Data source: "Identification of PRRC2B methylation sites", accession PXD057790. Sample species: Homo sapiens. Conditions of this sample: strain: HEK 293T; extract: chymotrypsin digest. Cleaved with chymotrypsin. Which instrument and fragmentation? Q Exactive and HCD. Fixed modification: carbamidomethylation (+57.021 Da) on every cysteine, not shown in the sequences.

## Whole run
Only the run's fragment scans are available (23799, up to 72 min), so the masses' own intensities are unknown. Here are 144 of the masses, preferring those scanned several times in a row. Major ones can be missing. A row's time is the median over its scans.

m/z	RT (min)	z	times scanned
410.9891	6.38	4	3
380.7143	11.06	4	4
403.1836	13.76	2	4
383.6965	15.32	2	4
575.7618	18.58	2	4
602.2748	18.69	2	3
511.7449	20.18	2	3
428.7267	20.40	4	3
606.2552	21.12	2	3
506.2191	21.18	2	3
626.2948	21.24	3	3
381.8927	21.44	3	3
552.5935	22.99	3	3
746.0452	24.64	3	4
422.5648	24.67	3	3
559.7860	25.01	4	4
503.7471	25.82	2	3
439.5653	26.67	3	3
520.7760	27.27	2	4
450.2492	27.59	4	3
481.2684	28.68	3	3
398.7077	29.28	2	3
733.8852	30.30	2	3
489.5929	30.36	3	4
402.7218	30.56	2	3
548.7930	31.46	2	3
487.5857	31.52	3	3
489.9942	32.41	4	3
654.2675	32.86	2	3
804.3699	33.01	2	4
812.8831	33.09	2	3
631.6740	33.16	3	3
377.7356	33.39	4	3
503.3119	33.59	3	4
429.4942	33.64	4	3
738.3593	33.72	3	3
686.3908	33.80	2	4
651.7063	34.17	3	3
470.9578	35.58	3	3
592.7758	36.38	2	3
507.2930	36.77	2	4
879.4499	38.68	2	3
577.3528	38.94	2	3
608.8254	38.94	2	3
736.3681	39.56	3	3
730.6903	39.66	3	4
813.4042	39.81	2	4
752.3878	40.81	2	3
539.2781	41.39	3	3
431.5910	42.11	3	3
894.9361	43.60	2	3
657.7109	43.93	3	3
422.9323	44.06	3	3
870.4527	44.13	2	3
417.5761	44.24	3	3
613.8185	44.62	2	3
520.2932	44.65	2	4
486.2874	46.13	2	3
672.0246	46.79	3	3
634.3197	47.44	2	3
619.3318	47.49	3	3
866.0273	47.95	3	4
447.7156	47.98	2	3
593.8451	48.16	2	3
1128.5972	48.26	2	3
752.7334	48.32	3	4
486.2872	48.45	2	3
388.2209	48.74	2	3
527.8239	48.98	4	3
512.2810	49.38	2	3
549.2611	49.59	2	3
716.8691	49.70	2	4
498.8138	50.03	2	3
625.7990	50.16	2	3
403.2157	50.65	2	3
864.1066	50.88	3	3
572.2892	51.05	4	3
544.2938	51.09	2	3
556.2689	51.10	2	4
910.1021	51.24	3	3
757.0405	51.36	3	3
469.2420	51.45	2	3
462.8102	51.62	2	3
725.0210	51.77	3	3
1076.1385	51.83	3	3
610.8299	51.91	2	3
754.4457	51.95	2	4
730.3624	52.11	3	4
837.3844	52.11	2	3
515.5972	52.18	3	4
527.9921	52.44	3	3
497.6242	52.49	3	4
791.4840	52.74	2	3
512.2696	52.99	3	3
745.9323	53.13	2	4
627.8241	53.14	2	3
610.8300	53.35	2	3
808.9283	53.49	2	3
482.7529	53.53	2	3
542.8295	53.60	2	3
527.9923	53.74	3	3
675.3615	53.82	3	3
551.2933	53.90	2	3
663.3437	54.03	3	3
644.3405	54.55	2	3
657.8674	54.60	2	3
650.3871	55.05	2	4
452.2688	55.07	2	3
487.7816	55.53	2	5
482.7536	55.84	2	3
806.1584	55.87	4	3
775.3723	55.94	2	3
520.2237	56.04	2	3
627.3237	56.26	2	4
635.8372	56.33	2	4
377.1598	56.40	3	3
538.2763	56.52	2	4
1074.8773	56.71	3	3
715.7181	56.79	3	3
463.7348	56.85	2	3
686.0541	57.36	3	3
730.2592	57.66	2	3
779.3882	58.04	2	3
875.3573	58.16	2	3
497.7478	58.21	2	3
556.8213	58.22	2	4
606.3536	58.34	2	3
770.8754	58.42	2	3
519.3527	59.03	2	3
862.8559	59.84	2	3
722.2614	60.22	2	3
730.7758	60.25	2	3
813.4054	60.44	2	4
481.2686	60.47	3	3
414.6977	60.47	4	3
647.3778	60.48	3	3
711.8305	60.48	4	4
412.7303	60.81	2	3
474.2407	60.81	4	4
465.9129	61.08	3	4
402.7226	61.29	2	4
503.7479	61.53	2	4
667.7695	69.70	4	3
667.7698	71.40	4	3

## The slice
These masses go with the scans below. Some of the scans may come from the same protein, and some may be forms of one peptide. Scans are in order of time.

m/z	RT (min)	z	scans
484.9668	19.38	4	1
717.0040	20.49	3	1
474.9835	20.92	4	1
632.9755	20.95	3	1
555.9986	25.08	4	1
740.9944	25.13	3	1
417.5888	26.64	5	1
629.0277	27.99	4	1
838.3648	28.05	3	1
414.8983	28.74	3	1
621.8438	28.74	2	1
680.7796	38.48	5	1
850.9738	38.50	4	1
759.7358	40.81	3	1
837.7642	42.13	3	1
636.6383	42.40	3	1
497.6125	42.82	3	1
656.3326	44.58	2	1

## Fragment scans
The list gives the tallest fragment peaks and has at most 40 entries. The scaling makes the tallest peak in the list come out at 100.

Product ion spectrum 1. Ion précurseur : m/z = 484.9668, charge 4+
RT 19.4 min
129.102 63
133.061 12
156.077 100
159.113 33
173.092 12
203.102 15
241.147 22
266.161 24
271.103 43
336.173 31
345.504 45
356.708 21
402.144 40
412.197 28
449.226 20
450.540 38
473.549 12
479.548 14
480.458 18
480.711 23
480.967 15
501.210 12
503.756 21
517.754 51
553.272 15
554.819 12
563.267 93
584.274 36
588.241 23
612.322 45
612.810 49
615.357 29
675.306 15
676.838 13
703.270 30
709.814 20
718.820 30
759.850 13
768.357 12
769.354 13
Candidates:
#1 HKSKSEEAHAEDSVMDH - 0.99
From: SERPINE1 mRNA-binding protein 1 (SERBP1, Q8NC51)
Peaks accounted for: 156.08 y1, 517.75 b9^2+, 345.50 b9^3+, 271.10 y2, 402.14 y3, 450.54 b12^3+, 703.27 y6, 718.82 b13^2+, 412.20 b11^3+, 266.16 b2, 480.71 prec-NH3^4+, 588.24 y5, 241.15 b4^2+, 709.81 b13-H2O^2+, 449.23 b8^2+, 480.46 prec-H2O^4+, 675.31 b12^2+, 553.27 b10^2+, 479.55 b13^3+, 759.85 b14-NH3^2+, 501.21 y4, 768.36 b14^2+

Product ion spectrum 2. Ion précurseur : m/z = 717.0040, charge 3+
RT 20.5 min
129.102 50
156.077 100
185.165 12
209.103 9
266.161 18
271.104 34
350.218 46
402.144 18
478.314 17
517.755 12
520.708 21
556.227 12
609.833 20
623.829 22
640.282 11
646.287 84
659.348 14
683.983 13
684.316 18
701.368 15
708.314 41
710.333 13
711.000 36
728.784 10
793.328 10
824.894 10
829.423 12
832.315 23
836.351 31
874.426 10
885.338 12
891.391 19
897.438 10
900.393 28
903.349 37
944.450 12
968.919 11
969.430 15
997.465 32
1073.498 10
Against scan 1, this peptide measures about 212.15 Da heavier. Shared peaks include scan 1's y1, y2 and y3. Shifted by that mass, divided by the ion's charge: that scan's b2 to 478.31 (b4 here), b9^2+ to 623.83 (b11^2+ here), b10^2+ to 659.35 (b12^2+ here), b13^2+ to 824.89 (b15^2+ here), b14^2+ to 874.43 (b16^2+ here).
Candidates:
#1 VLHKSKSEEAHAEDSVMDH - 0.99
From: SERPINE1 mRNA-binding protein 1 (SERBP1, Q8NC51)
Peaks accounted for: 156.08 y1, 646.29 y17^3+, 350.22 b3, 903.35 y8, 711.00 prec-H2O^3+, 271.10 y2, 997.47 b18^2+, 836.35 y15^2+, 900.39 y16^2+, 832.32 y7, 623.83 b11^2+, 520.71 y9^2+, 891.39 y16-H2O^2+, 402.14 y3, 684.32 y18^3+ isotope, 266.16 int HK, 478.31 b4, 969.43 y17^2+ isotope, 659.35 b12^2+, 683.98 y18^3+, 885.34 y8-H2O, 185.17 a2, 556.23 y10^2+, 968.92 y17^2+, 824.89 b15^2+, 728.78 y13^2+, 874.43 b16^2+, 209.10 int AH

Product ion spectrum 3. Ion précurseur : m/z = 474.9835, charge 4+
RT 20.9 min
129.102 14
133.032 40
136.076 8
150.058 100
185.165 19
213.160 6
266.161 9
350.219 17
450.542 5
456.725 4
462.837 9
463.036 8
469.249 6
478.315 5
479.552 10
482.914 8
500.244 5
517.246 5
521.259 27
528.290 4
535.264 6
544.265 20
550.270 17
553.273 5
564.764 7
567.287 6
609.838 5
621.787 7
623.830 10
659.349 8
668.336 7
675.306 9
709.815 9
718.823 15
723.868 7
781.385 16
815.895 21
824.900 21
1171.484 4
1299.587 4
Compared with scan 2, this peptide measures about 252.09 Da lighter. The peaks in common include that scan's b3, b4, b11^2+, b12^2+ and b15^2+. Shifted by that mass: that scan's y3 to 150.06 (y1 here).
Candidates:
#1 VLHKSKSEEAHAEDSVM - 0.99
From: SERPINE1 mRNA-binding protein 1 (SERBP1, Q8NC51)
Peaks accounted for: 150.06 y1, 521.26 b14^3+, 815.90 b15-H2O^2+, 824.90 b15^2+, 185.17 a2, 350.22 b3, 550.27 b15^3+, 781.39 b14^2+, 623.83 b11^2+, 266.16 int HK, 482.91 b13^3+, 659.35 b12^2+, 723.87 b13^2+, 213.16 b2, 478.32 b4

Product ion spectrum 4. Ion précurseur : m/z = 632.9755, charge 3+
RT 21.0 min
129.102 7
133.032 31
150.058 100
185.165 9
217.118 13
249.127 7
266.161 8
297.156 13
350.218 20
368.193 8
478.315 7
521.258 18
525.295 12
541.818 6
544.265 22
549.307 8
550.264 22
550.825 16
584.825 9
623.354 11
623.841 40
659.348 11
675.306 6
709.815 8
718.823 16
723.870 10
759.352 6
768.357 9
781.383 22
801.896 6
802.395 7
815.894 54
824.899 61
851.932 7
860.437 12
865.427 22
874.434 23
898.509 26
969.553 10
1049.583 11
Same neutral mass as scan 3, at another charge and at about the same time. Shared peaks include that scan's b3, b4, b12^2+, b13^2+, b14^2+, b15^2+ and y1.
Candidates:
#1 VLHKSKSEEAHAEDSVM - 0.99
From: SERPINE1 mRNA-binding protein 1 (SERBP1, Q8NC51)
Peaks accounted for: 150.06 y1, 824.90 b15^2+, 815.89 b15-H2O^2+, 874.43 b16^2+, 865.43 b16-H2O^2+, 781.38 b14^2+, 350.22 b3, 659.35 b12^2+, 723.87 b13^2+, 185.17 a2, 266.16 int HK, 478.32 b4, 249.13 y2

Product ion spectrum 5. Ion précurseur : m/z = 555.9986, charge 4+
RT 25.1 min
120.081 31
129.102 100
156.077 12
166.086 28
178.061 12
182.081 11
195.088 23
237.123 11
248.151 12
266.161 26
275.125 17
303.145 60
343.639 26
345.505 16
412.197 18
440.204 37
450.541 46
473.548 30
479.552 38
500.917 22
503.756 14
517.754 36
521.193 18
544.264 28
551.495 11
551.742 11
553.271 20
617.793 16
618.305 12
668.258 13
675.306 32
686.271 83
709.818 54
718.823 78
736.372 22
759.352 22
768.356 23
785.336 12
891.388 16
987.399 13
Relative to scan 1, this peptide measures about 284.13 Da heavier. Recurring here: that scan's b9^3+, b10^2+, b11^3+, b12^2+, b12^3+, b13^2+, b13^3+ and b14^2+. Shifted by that mass: scan 1's y1 to 440.20 (y3 here), y3 to 686.27 (y5 here), y4 to 785.34 (y6 here), y6 to 987.40 (y8 here).
Candidates:
#1 HKSKSEEAHAEDSVMDHHF - 0.99
From: SERPINE1 mRNA-binding protein 1 (SERBP1, Q8NC51)
Peaks accounted for: 686.27 y5, 718.82 b13^2+, 303.15 y2, 709.82 b13-H2O^2+, 450.54 b12^3+, 479.55 b13^3+, 440.20 y3, 517.75 b9^2+, 675.31 b12^2+, 120.08 imm(F), 544.26 b10-H2O^2+, 166.09 y1, 266.16 b2, 343.64 y5^2+, 768.36 b14^2+, 759.35 b14-H2O^2+, 553.27 b10^2+, 521.19 int MDHH, 412.20 b11^3+, 275.13 int HH, 345.51 b9^3+, 891.39 b16^2+, 617.79 b11^2+, 987.40 y8, 668.26 y5-H2O, 248.15 b2-H2O, 785.34 y6, 551.74 prec-NH3^4+, 551.50 prec-H2O^4+

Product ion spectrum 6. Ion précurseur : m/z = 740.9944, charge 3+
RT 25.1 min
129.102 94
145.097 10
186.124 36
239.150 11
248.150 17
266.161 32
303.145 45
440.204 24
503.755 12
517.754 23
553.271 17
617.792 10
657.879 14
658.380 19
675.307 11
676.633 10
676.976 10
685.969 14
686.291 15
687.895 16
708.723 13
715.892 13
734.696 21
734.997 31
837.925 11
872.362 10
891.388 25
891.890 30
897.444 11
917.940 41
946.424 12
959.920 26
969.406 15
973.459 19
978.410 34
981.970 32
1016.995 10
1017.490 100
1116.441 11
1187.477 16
The same neutral mass as scan 5, at another charge and at about the same time. Shared peaks include that scan's b2, b9^2+, b10^2+, b11^2+, b12^2+, b16^2+, y2 and y3.
Candidates:
#1 HKSKSEEAHAEDSVMDHHF - 0.90
From: SERPINE1 mRNA-binding protein 1 (SERBP1, Q8NC51)
Peaks accounted for: 303.15 y2, 978.41 y17^2+, 266.16 b2, 735.00 prec-H2O^3+, 891.89 b16^2+ isotope, 959.92 b17^2+, 891.39 b16^2+, 440.20 y3, 517.75 b9^2+, 248.15 b2-H2O, 553.27 b10^2+, 1187.48 y10, 675.31 b12^2+, 897.44 b8, 1116.44 y9, 617.79 b11^2+

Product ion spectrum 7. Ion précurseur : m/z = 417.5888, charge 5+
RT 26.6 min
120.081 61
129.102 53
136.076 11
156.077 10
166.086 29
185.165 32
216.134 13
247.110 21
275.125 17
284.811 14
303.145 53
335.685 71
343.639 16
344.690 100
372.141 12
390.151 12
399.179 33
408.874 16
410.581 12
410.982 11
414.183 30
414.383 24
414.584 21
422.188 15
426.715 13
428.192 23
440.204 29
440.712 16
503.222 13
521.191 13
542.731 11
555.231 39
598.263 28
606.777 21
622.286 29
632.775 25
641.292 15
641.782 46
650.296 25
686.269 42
Relative to scan 6, the neutral mass is about 137.05 Da lighter. The peaks in common include that scan's y2 and y3. Shifted by that mass, divided by the ion's charge: that scan's b12^2+ to 606.78 (b11^2+ here).
Candidates:
#1 KSKSEEAHAEDSVMDHHF - 0.90
From: SERPINE1 mRNA-binding protein 1 (SERBP1, Q8NC51)
Peaks accounted for: 120.08 imm(F), 303.15 y2, 641.78 b12-NH3^2+, 686.27 y5, 555.23 y4, 414.18 prec-NH3^5+, 166.09 y1, 440.20 y3, 598.26 b11-NH3^2+, 650.30 b12^2+, 414.38 prec-NH3^5+ isotope, 606.78 b11^2+, 414.58 prec-NH3^5+ 2nd isotope, 275.13 int HH, 343.64 y5^2+, 440.71 b8-NH3^2+, 641.29 b12-H2O^2+, 521.19 int MDHH, 216.13 b2, 390.15 int DHH

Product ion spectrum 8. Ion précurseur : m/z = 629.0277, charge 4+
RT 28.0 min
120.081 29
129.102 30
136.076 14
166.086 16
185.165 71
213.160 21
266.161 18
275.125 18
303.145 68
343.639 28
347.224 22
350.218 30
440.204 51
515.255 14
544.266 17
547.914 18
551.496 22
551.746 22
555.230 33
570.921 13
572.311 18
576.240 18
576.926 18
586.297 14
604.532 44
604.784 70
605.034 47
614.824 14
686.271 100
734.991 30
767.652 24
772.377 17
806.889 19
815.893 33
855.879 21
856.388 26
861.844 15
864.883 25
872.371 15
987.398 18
Relative to scan 5, this peptide measures about 292.12 Da heavier. Shared peaks include scan 5's y1, y2, y3, y5, y5^2+ and y8. Moved by the same mass, divided by the ion's charge: scan 5's b12^3+ to 547.91 (b14^3+ here), b13^2+ to 864.88 (b15^2+ here), b13^3+ to 576.93 (b15^3+ here).
Candidates:
#1 VLHKSKS(ph)EEAHAEDSVMDHHF - 0.80
#2 VLHKS(ph)KSEEAHAEDSVMDHHF - 0.05
#3 anything else - 0.15
From: SERPINE1 mRNA-binding protein 1 (SERBP1, Q8NC51)
Peaks accounted for (first sequence): 686.27 y5, 185.17 a2, 604.78 prec-H3PO4^4+ isotope, 303.15 y2, 440.20 y3, 605.03 prec-H3PO4^4+ 2nd isotope, 604.53 prec-H3PO4^4+, 815.89 b15-H3PO4^2+, 555.23 y4, 350.22 b3, 120.08 imm(F), 343.64 y5^2+, 856.39 b15-H2O^2+ isotope, 864.88 b15^2+, 767.65 y19^3+, 347.22 b6^2+, 855.88 b15-H2O^2+, 213.16 b2, 576.93 b15^3+, 266.16 int HK, 275.13 int HH, 547.91 b14^3+, 987.40 y8, 772.38 b14-H3PO4^2+, 166.09 y1, 861.84 y15-H3PO4^2+, 872.37 y7, 614.82 b11-H3PO4^2+

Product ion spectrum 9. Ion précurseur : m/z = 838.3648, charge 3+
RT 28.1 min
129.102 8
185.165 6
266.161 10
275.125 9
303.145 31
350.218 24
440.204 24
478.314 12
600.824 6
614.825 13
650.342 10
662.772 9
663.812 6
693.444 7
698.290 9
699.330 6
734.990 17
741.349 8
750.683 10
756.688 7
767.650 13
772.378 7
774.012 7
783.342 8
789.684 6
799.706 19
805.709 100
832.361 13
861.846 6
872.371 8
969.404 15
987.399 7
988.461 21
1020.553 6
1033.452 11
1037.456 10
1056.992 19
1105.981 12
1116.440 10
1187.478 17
Against scan 5, the neutral mass is about 292.11 Da heavier. Recurring here: scan 5's y2, y3 and y8. Moved by the same mass, divided by the ion's charge: that scan's b9^2+ to 663.81 (b11^2+ here), b10^2+ to 699.33 (b12^2+ here), b16^2+ to 1037.46 (b18^2+ here).
Candidates:
#1 VLHKSKS(ph)EEAHAEDSVMDHHF - 0.90
#2 VLHKS(ph)KSEEAHAEDSVMDHHF - 0.05
From: SERPINE1 mRNA-binding protein 1 (SERBP1, Q8NC51)
Peaks accounted for (first sequence): 805.71 prec-H3PO4^3+, 303.15 y2, 440.20 y3, 350.22 b3, 988.46 b18-H3PO4^2+, 1056.99 b19-H3PO4^2+, 1187.48 y10, 614.83 b11-H3PO4^2+, 832.36 prec-H2O^3+, 767.65 y19^3+, 478.31 b4, 1105.98 b19^2+, 1033.45 y18-H3PO4^2+, 266.16 int HK, 650.34 b12-H3PO4^2+, 1116.44 y9, 1037.46 b18^2+, 275.13 int HH, 662.77 y11^2+, 698.29 y12^2+, 872.37 y7, 987.40 y8, 693.44 b6, 772.38 b14-H3PO4^2+, 699.33 b12^2+, 185.17 a2, 861.85 y15-H3PO4^2+, 1020.55 b9-H3PO4, 663.81 b11^2+

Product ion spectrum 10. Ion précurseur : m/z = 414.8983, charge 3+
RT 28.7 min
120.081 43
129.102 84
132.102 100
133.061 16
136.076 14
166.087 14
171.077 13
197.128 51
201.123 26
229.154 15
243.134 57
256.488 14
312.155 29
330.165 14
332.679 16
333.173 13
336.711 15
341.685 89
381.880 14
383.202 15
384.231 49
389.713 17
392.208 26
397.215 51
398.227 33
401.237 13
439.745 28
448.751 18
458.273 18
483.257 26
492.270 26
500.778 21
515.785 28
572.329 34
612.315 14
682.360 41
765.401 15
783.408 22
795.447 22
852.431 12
Candidates:
#1 RKPANDITSQL - 0.99
From: SERPINE1 mRNA-binding protein 1 (SERBP1, Q8NC51) (or a close relative)
Peaks accounted for: 132.10 y1, 341.69 b6^2+, 243.13 y2-NH3, 682.36 b6, 398.23 b7^2+, 439.75 b8-H2O^2+, 483.26 b9-H2O^2+, 492.27 b9^2+, 795.45 b7, 448.75 b8^2+, 389.71 b7-NH3^2+, 332.68 b6-H2O^2+, 330.17 y3-NH3, 333.17 b6-NH3^2+

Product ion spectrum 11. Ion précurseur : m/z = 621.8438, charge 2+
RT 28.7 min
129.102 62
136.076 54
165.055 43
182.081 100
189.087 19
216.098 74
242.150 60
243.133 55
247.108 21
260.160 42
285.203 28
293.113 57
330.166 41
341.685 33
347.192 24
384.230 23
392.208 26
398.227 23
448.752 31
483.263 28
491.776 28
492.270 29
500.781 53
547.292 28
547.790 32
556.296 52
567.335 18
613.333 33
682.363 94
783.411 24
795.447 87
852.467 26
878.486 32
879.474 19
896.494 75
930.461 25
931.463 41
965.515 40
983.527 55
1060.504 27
Same neutral mass as scan 10, at another charge and at about the same time. Recurring here: scan 10's b6, b6^2+, b7, b7^2+, b8^2+ and b9^2+.
Candidates:
#1 RKPANDITSQL - 0.99
From: SERPINE1 mRNA-binding protein 1 (SERBP1, Q8NC51) (or a close relative)
Peaks accounted for: 682.36 b6, 795.45 b7, 896.49 b8, 216.10 int SQ, 242.15 y2-H2O, 983.53 b9, 243.13 y2-NH3, 556.30 b10^2+, 260.16 y2, 330.17 y3-NH3, 965.52 b9-H2O, 613.33 prec-NH3^2+, 341.69 b6^2+, 547.79 b10-H2O^2+ isotope, 878.49 b8-H2O, 448.75 b8^2+, 492.27 b9^2+, 483.26 b9-H2O^2+, 547.29 b10-H2O^2+, 285.20 b2, 347.19 y3, 398.23 b7^2+, 879.47 b8-NH3, 189.09 int TS, 567.34 b5

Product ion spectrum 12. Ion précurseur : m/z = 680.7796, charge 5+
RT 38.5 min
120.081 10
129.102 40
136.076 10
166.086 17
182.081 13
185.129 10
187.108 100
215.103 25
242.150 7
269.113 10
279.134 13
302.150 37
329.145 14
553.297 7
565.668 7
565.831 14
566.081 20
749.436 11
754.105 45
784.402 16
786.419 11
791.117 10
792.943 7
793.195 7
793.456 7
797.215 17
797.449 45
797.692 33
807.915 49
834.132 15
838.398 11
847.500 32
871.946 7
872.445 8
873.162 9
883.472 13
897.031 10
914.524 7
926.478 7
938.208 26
Candidates:
#1 DVNMKPVVQEPNQKVPVNELKVKMKPKPW - 0.90
From: Large ribosomal subunit protein bL19m (MRPL19, P49406)
Peaks accounted for: 187.11 a2, 754.11 y19^3+, 302.15 y2, 847.50 y14^2+, 938.21 y24^3+, 215.10 b2, 784.40 b7, 329.15 b3, 883.47 b8, 749.44 y12^2+, 897.03 y15^2+, 914.52 y7, 553.30 int PVVQE

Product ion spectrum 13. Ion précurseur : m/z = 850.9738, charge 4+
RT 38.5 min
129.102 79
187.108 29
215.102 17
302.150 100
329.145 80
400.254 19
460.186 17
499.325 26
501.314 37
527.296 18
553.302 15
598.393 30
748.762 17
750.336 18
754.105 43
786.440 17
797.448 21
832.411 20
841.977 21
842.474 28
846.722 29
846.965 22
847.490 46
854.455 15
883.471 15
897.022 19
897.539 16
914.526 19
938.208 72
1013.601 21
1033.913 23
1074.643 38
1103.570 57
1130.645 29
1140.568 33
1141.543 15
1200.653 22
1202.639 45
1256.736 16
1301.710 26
Candidates:
#1 DVNMKPVVQEPNQKVPVNELKVKMKPKPW at M+1 - 0.90
From: Large ribosomal subunit protein bL19m (MRPL19, P49406)
Peaks accounted for: 302.15 y2, 329.15 b3, 938.21 y24^3+, 847.49 y14^2+, 754.11 y19^3+, 1140.57 b10, 1130.65 y19^2+, 187.11 a2, 1013.60 y8, 897.02 y15^2+, 914.53 y7, 527.30 y4, 460.19 b4, 215.10 b2, 786.44 y6, 883.47 b8

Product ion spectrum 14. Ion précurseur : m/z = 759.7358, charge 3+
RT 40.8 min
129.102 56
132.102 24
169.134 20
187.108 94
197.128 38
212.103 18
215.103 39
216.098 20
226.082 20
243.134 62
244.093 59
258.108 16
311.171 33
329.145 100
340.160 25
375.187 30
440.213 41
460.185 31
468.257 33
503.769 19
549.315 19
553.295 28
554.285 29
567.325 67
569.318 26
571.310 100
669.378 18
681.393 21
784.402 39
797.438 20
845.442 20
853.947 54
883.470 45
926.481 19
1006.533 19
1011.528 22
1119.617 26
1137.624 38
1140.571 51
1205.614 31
Relative to scan 12, this peptide measures about 1122.68 Da lighter. Recurring here: scan 12's b2, b3, b7 and b8.
Candidates:
#1 DVNMKPVVQEPNQKVPVNEL - 0.99
From: Large ribosomal subunit protein bL19m (MRPL19, P49406)
Peaks accounted for: 571.31 y5, 329.15 b3, 187.11 a2, 567.33 int PNQKV, 243.13 y2-H2O, 244.09 int NE, 853.95 b15^2+, 1140.57 b10, 883.47 b8, 440.21 int PVNE, 784.40 b7, 215.10 b2, 197.13 int PV, 1137.62 y10, 468.26 int PNQK, 311.17 int PVN, 460.19 b4, 375.19 y3, 554.29 y5-NH3, 553.30 y5-H2O, 569.32 y10^2+, 1119.62 y10-H2O, 340.16 int PNQ, 132.10 y1, 1011.53 b9, 169.13 int PV-CO, 216.10 int NE-CO, 226.08 int NE-H2O, 845.44 b15-NH3^2+, 212.10 int PN, 258.11 int QE

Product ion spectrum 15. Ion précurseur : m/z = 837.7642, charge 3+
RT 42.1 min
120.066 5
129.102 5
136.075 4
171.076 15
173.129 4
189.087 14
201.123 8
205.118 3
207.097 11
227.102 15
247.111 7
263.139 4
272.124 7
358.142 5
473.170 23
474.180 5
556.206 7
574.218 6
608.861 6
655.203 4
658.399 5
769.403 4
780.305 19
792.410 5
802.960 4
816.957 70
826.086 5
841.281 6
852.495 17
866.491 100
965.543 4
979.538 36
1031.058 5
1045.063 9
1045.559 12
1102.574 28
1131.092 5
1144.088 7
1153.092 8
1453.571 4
Candidates:
#1 VPPRRLAVPTEVSTEVPEMDTST - 0.90
From: Zinc finger protein 593 (ZNF593, O00488)
Peaks accounted for: 866.49 b16^2+, 816.96 b15^2+, 979.54 b18^2+, 1102.57 b20^2+, 473.17 int PEMD, 780.31 y7, 227.10 int PE, 189.09 y2-H2O, 1045.56 b19^2+ isotope, 207.10 y2, 1045.06 b19^2+, 1153.09 b21^2+, 1144.09 b21-H2O^2+, 608.86 b11^2+, 574.22 int PEMDT, 358.14 int PEM, 658.40 b12^2+, 120.07 y1

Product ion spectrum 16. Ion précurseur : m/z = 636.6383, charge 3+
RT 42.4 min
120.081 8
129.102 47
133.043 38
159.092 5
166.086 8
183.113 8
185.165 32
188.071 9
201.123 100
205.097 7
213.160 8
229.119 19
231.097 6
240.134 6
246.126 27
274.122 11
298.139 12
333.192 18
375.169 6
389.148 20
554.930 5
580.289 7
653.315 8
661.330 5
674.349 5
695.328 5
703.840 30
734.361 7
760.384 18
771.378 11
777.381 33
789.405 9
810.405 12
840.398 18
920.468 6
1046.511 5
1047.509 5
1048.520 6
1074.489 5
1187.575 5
Candidates:
#1 DLCLTEQQMKEAQKW - 0.99
From: Large ribosomal subunit protein bL19m (MRPL19, P49406)
Peaks accounted for: 201.12 a2, 133.04 imm(C(cam)), 703.84 y11^2+, 246.13 int LC-CO, 389.15 b3, 229.12 b2, 760.38 y12^2+, 840.40 y13^2+, 333.19 y2, 274.12 int LC, 653.32 y10^2+, 205.10 y1, 375.17 int CLT, 920.47 y7, 231.10 int TE, 1048.52 y8, 695.33 y11-NH3^2+, 661.33 y5, 159.09 imm(W)

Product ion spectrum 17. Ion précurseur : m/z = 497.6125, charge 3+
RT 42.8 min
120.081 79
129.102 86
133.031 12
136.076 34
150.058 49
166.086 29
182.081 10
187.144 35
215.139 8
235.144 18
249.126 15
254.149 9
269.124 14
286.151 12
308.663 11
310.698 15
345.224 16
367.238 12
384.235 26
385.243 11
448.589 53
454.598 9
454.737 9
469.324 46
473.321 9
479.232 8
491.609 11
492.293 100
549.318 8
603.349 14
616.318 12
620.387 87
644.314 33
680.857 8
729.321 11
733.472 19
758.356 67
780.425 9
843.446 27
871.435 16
Candidates:
#1 ERPNFNIKGIRF - 0.99
From: Large ribosomal subunit protein bL19m (MRPL19, P49406)
Peaks accounted for: 492.29 y4, 620.39 y5, 120.08 imm(F), 758.36 b6, 644.31 b5, 166.09 y1, 843.45 a7, 733.47 y6, 871.44 b7, 249.13 b4^2+, 310.70 y5^2+, 269.12 b2-NH3, 367.24 y6^2+, 286.15 b2, 616.32 a5, 491.61 prec-H2O^3+, 454.60 y11^3+, 479.23 b4-H2O

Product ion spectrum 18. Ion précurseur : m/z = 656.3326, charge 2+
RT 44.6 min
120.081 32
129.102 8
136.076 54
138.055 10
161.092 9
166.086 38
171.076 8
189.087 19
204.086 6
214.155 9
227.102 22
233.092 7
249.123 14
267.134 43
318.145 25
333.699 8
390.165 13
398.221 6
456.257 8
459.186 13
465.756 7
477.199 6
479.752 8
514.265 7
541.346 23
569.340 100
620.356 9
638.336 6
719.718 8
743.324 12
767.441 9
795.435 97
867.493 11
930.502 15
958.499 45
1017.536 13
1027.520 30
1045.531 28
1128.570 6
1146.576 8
Candidates:
#1 LRDALPEYSTF - 0.99
From: Large ribosomal subunit protein bL19m (MRPL19, P49406)
Peaks accounted for: 569.34 b5, 795.44 b7, 136.08 imm(Y), 958.50 b8, 267.13 y2, 166.09 y1, 120.08 imm(F), 1027.52 b9-H2O, 1045.53 b9, 541.35 a5, 227.10 int PE, 189.09 int ST, 930.50 a8, 249.12 y2-H2O, 390.17 int PEY, 1017.54 a9, 743.32 y6, 767.44 a7, 161.09 int ST-CO, 456.26 b4, 1146.58 b10, 171.08 int ST-H2O, 333.70 b6^2+, 479.75 b8^2+, 514.27 b9-H2O^2+, 1128.57 b10-H2O, 398.22 b7^2+, 477.20 int PEYS

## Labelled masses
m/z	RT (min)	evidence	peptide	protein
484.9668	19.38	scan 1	HKSKSEEAHAEDSVMDH	SERBP1
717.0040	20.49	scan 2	VLHKSKSEEAHAEDSVMDH	SERBP1
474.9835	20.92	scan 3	VLHKSKSEEAHAEDSVM	SERBP1
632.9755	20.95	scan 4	VLHKSKSEEAHAEDSVM	SERBP1
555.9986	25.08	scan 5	HKSKSEEAHAEDSVMDHHF	SERBP1
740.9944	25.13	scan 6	HKSKSEEAHAEDSVMDHHF	SERBP1
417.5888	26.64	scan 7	KSKSEEAHAEDSVMDHHF	SERBP1
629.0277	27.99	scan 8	VLHKSKS(ph)EEAHAEDSVMDHHF (site uncertain)	SERBP1
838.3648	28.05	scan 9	VLHKSKS(ph)EEAHAEDSVMDHHF (site uncertain)	SERBP1
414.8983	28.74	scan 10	RKPANDITSQL	SERBP1 (or a close relative)
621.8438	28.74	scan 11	RKPANDITSQL	SERBP1 (or a close relative)
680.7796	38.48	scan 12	DVNMKPVVQEPNQKVPVNELKVKMKPKPW	MRPL19
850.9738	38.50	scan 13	DVNMKPVVQEPNQKVPVNELKVKMKPKPW at M+1	MRPL19
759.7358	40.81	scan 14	DVNMKPVVQEPNQKVPVNEL	MRPL19
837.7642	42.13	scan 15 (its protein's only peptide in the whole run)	VPPRRLAVPTEVSTEVPEMDTST	ZNF593 (rests on one peptide)
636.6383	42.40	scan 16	DLCLTEQQMKEAQKW	MRPL19
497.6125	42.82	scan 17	ERPNFNIKGIRF	MRPL19
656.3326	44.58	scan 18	LRDALPEYSTF	MRPL19

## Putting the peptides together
- Scans 1, 2, 3, 4, 5, 6, 7, 8, 9, 10 and 11: 7 peptides of SERPINE1 mRNA-binding protein 1 (SERBP1, Q8NC51). These scans cover residues 324-355 of its 408 residues. 1 of the peptides could also come from a close relative.
- Scans 12, 13, 14, 16, 17 and 18: 5 peptides of Large ribosomal subunit protein bL19m (MRPL19, P49406). These scans cover residues 190-229 and 234-260 of its 292 residues.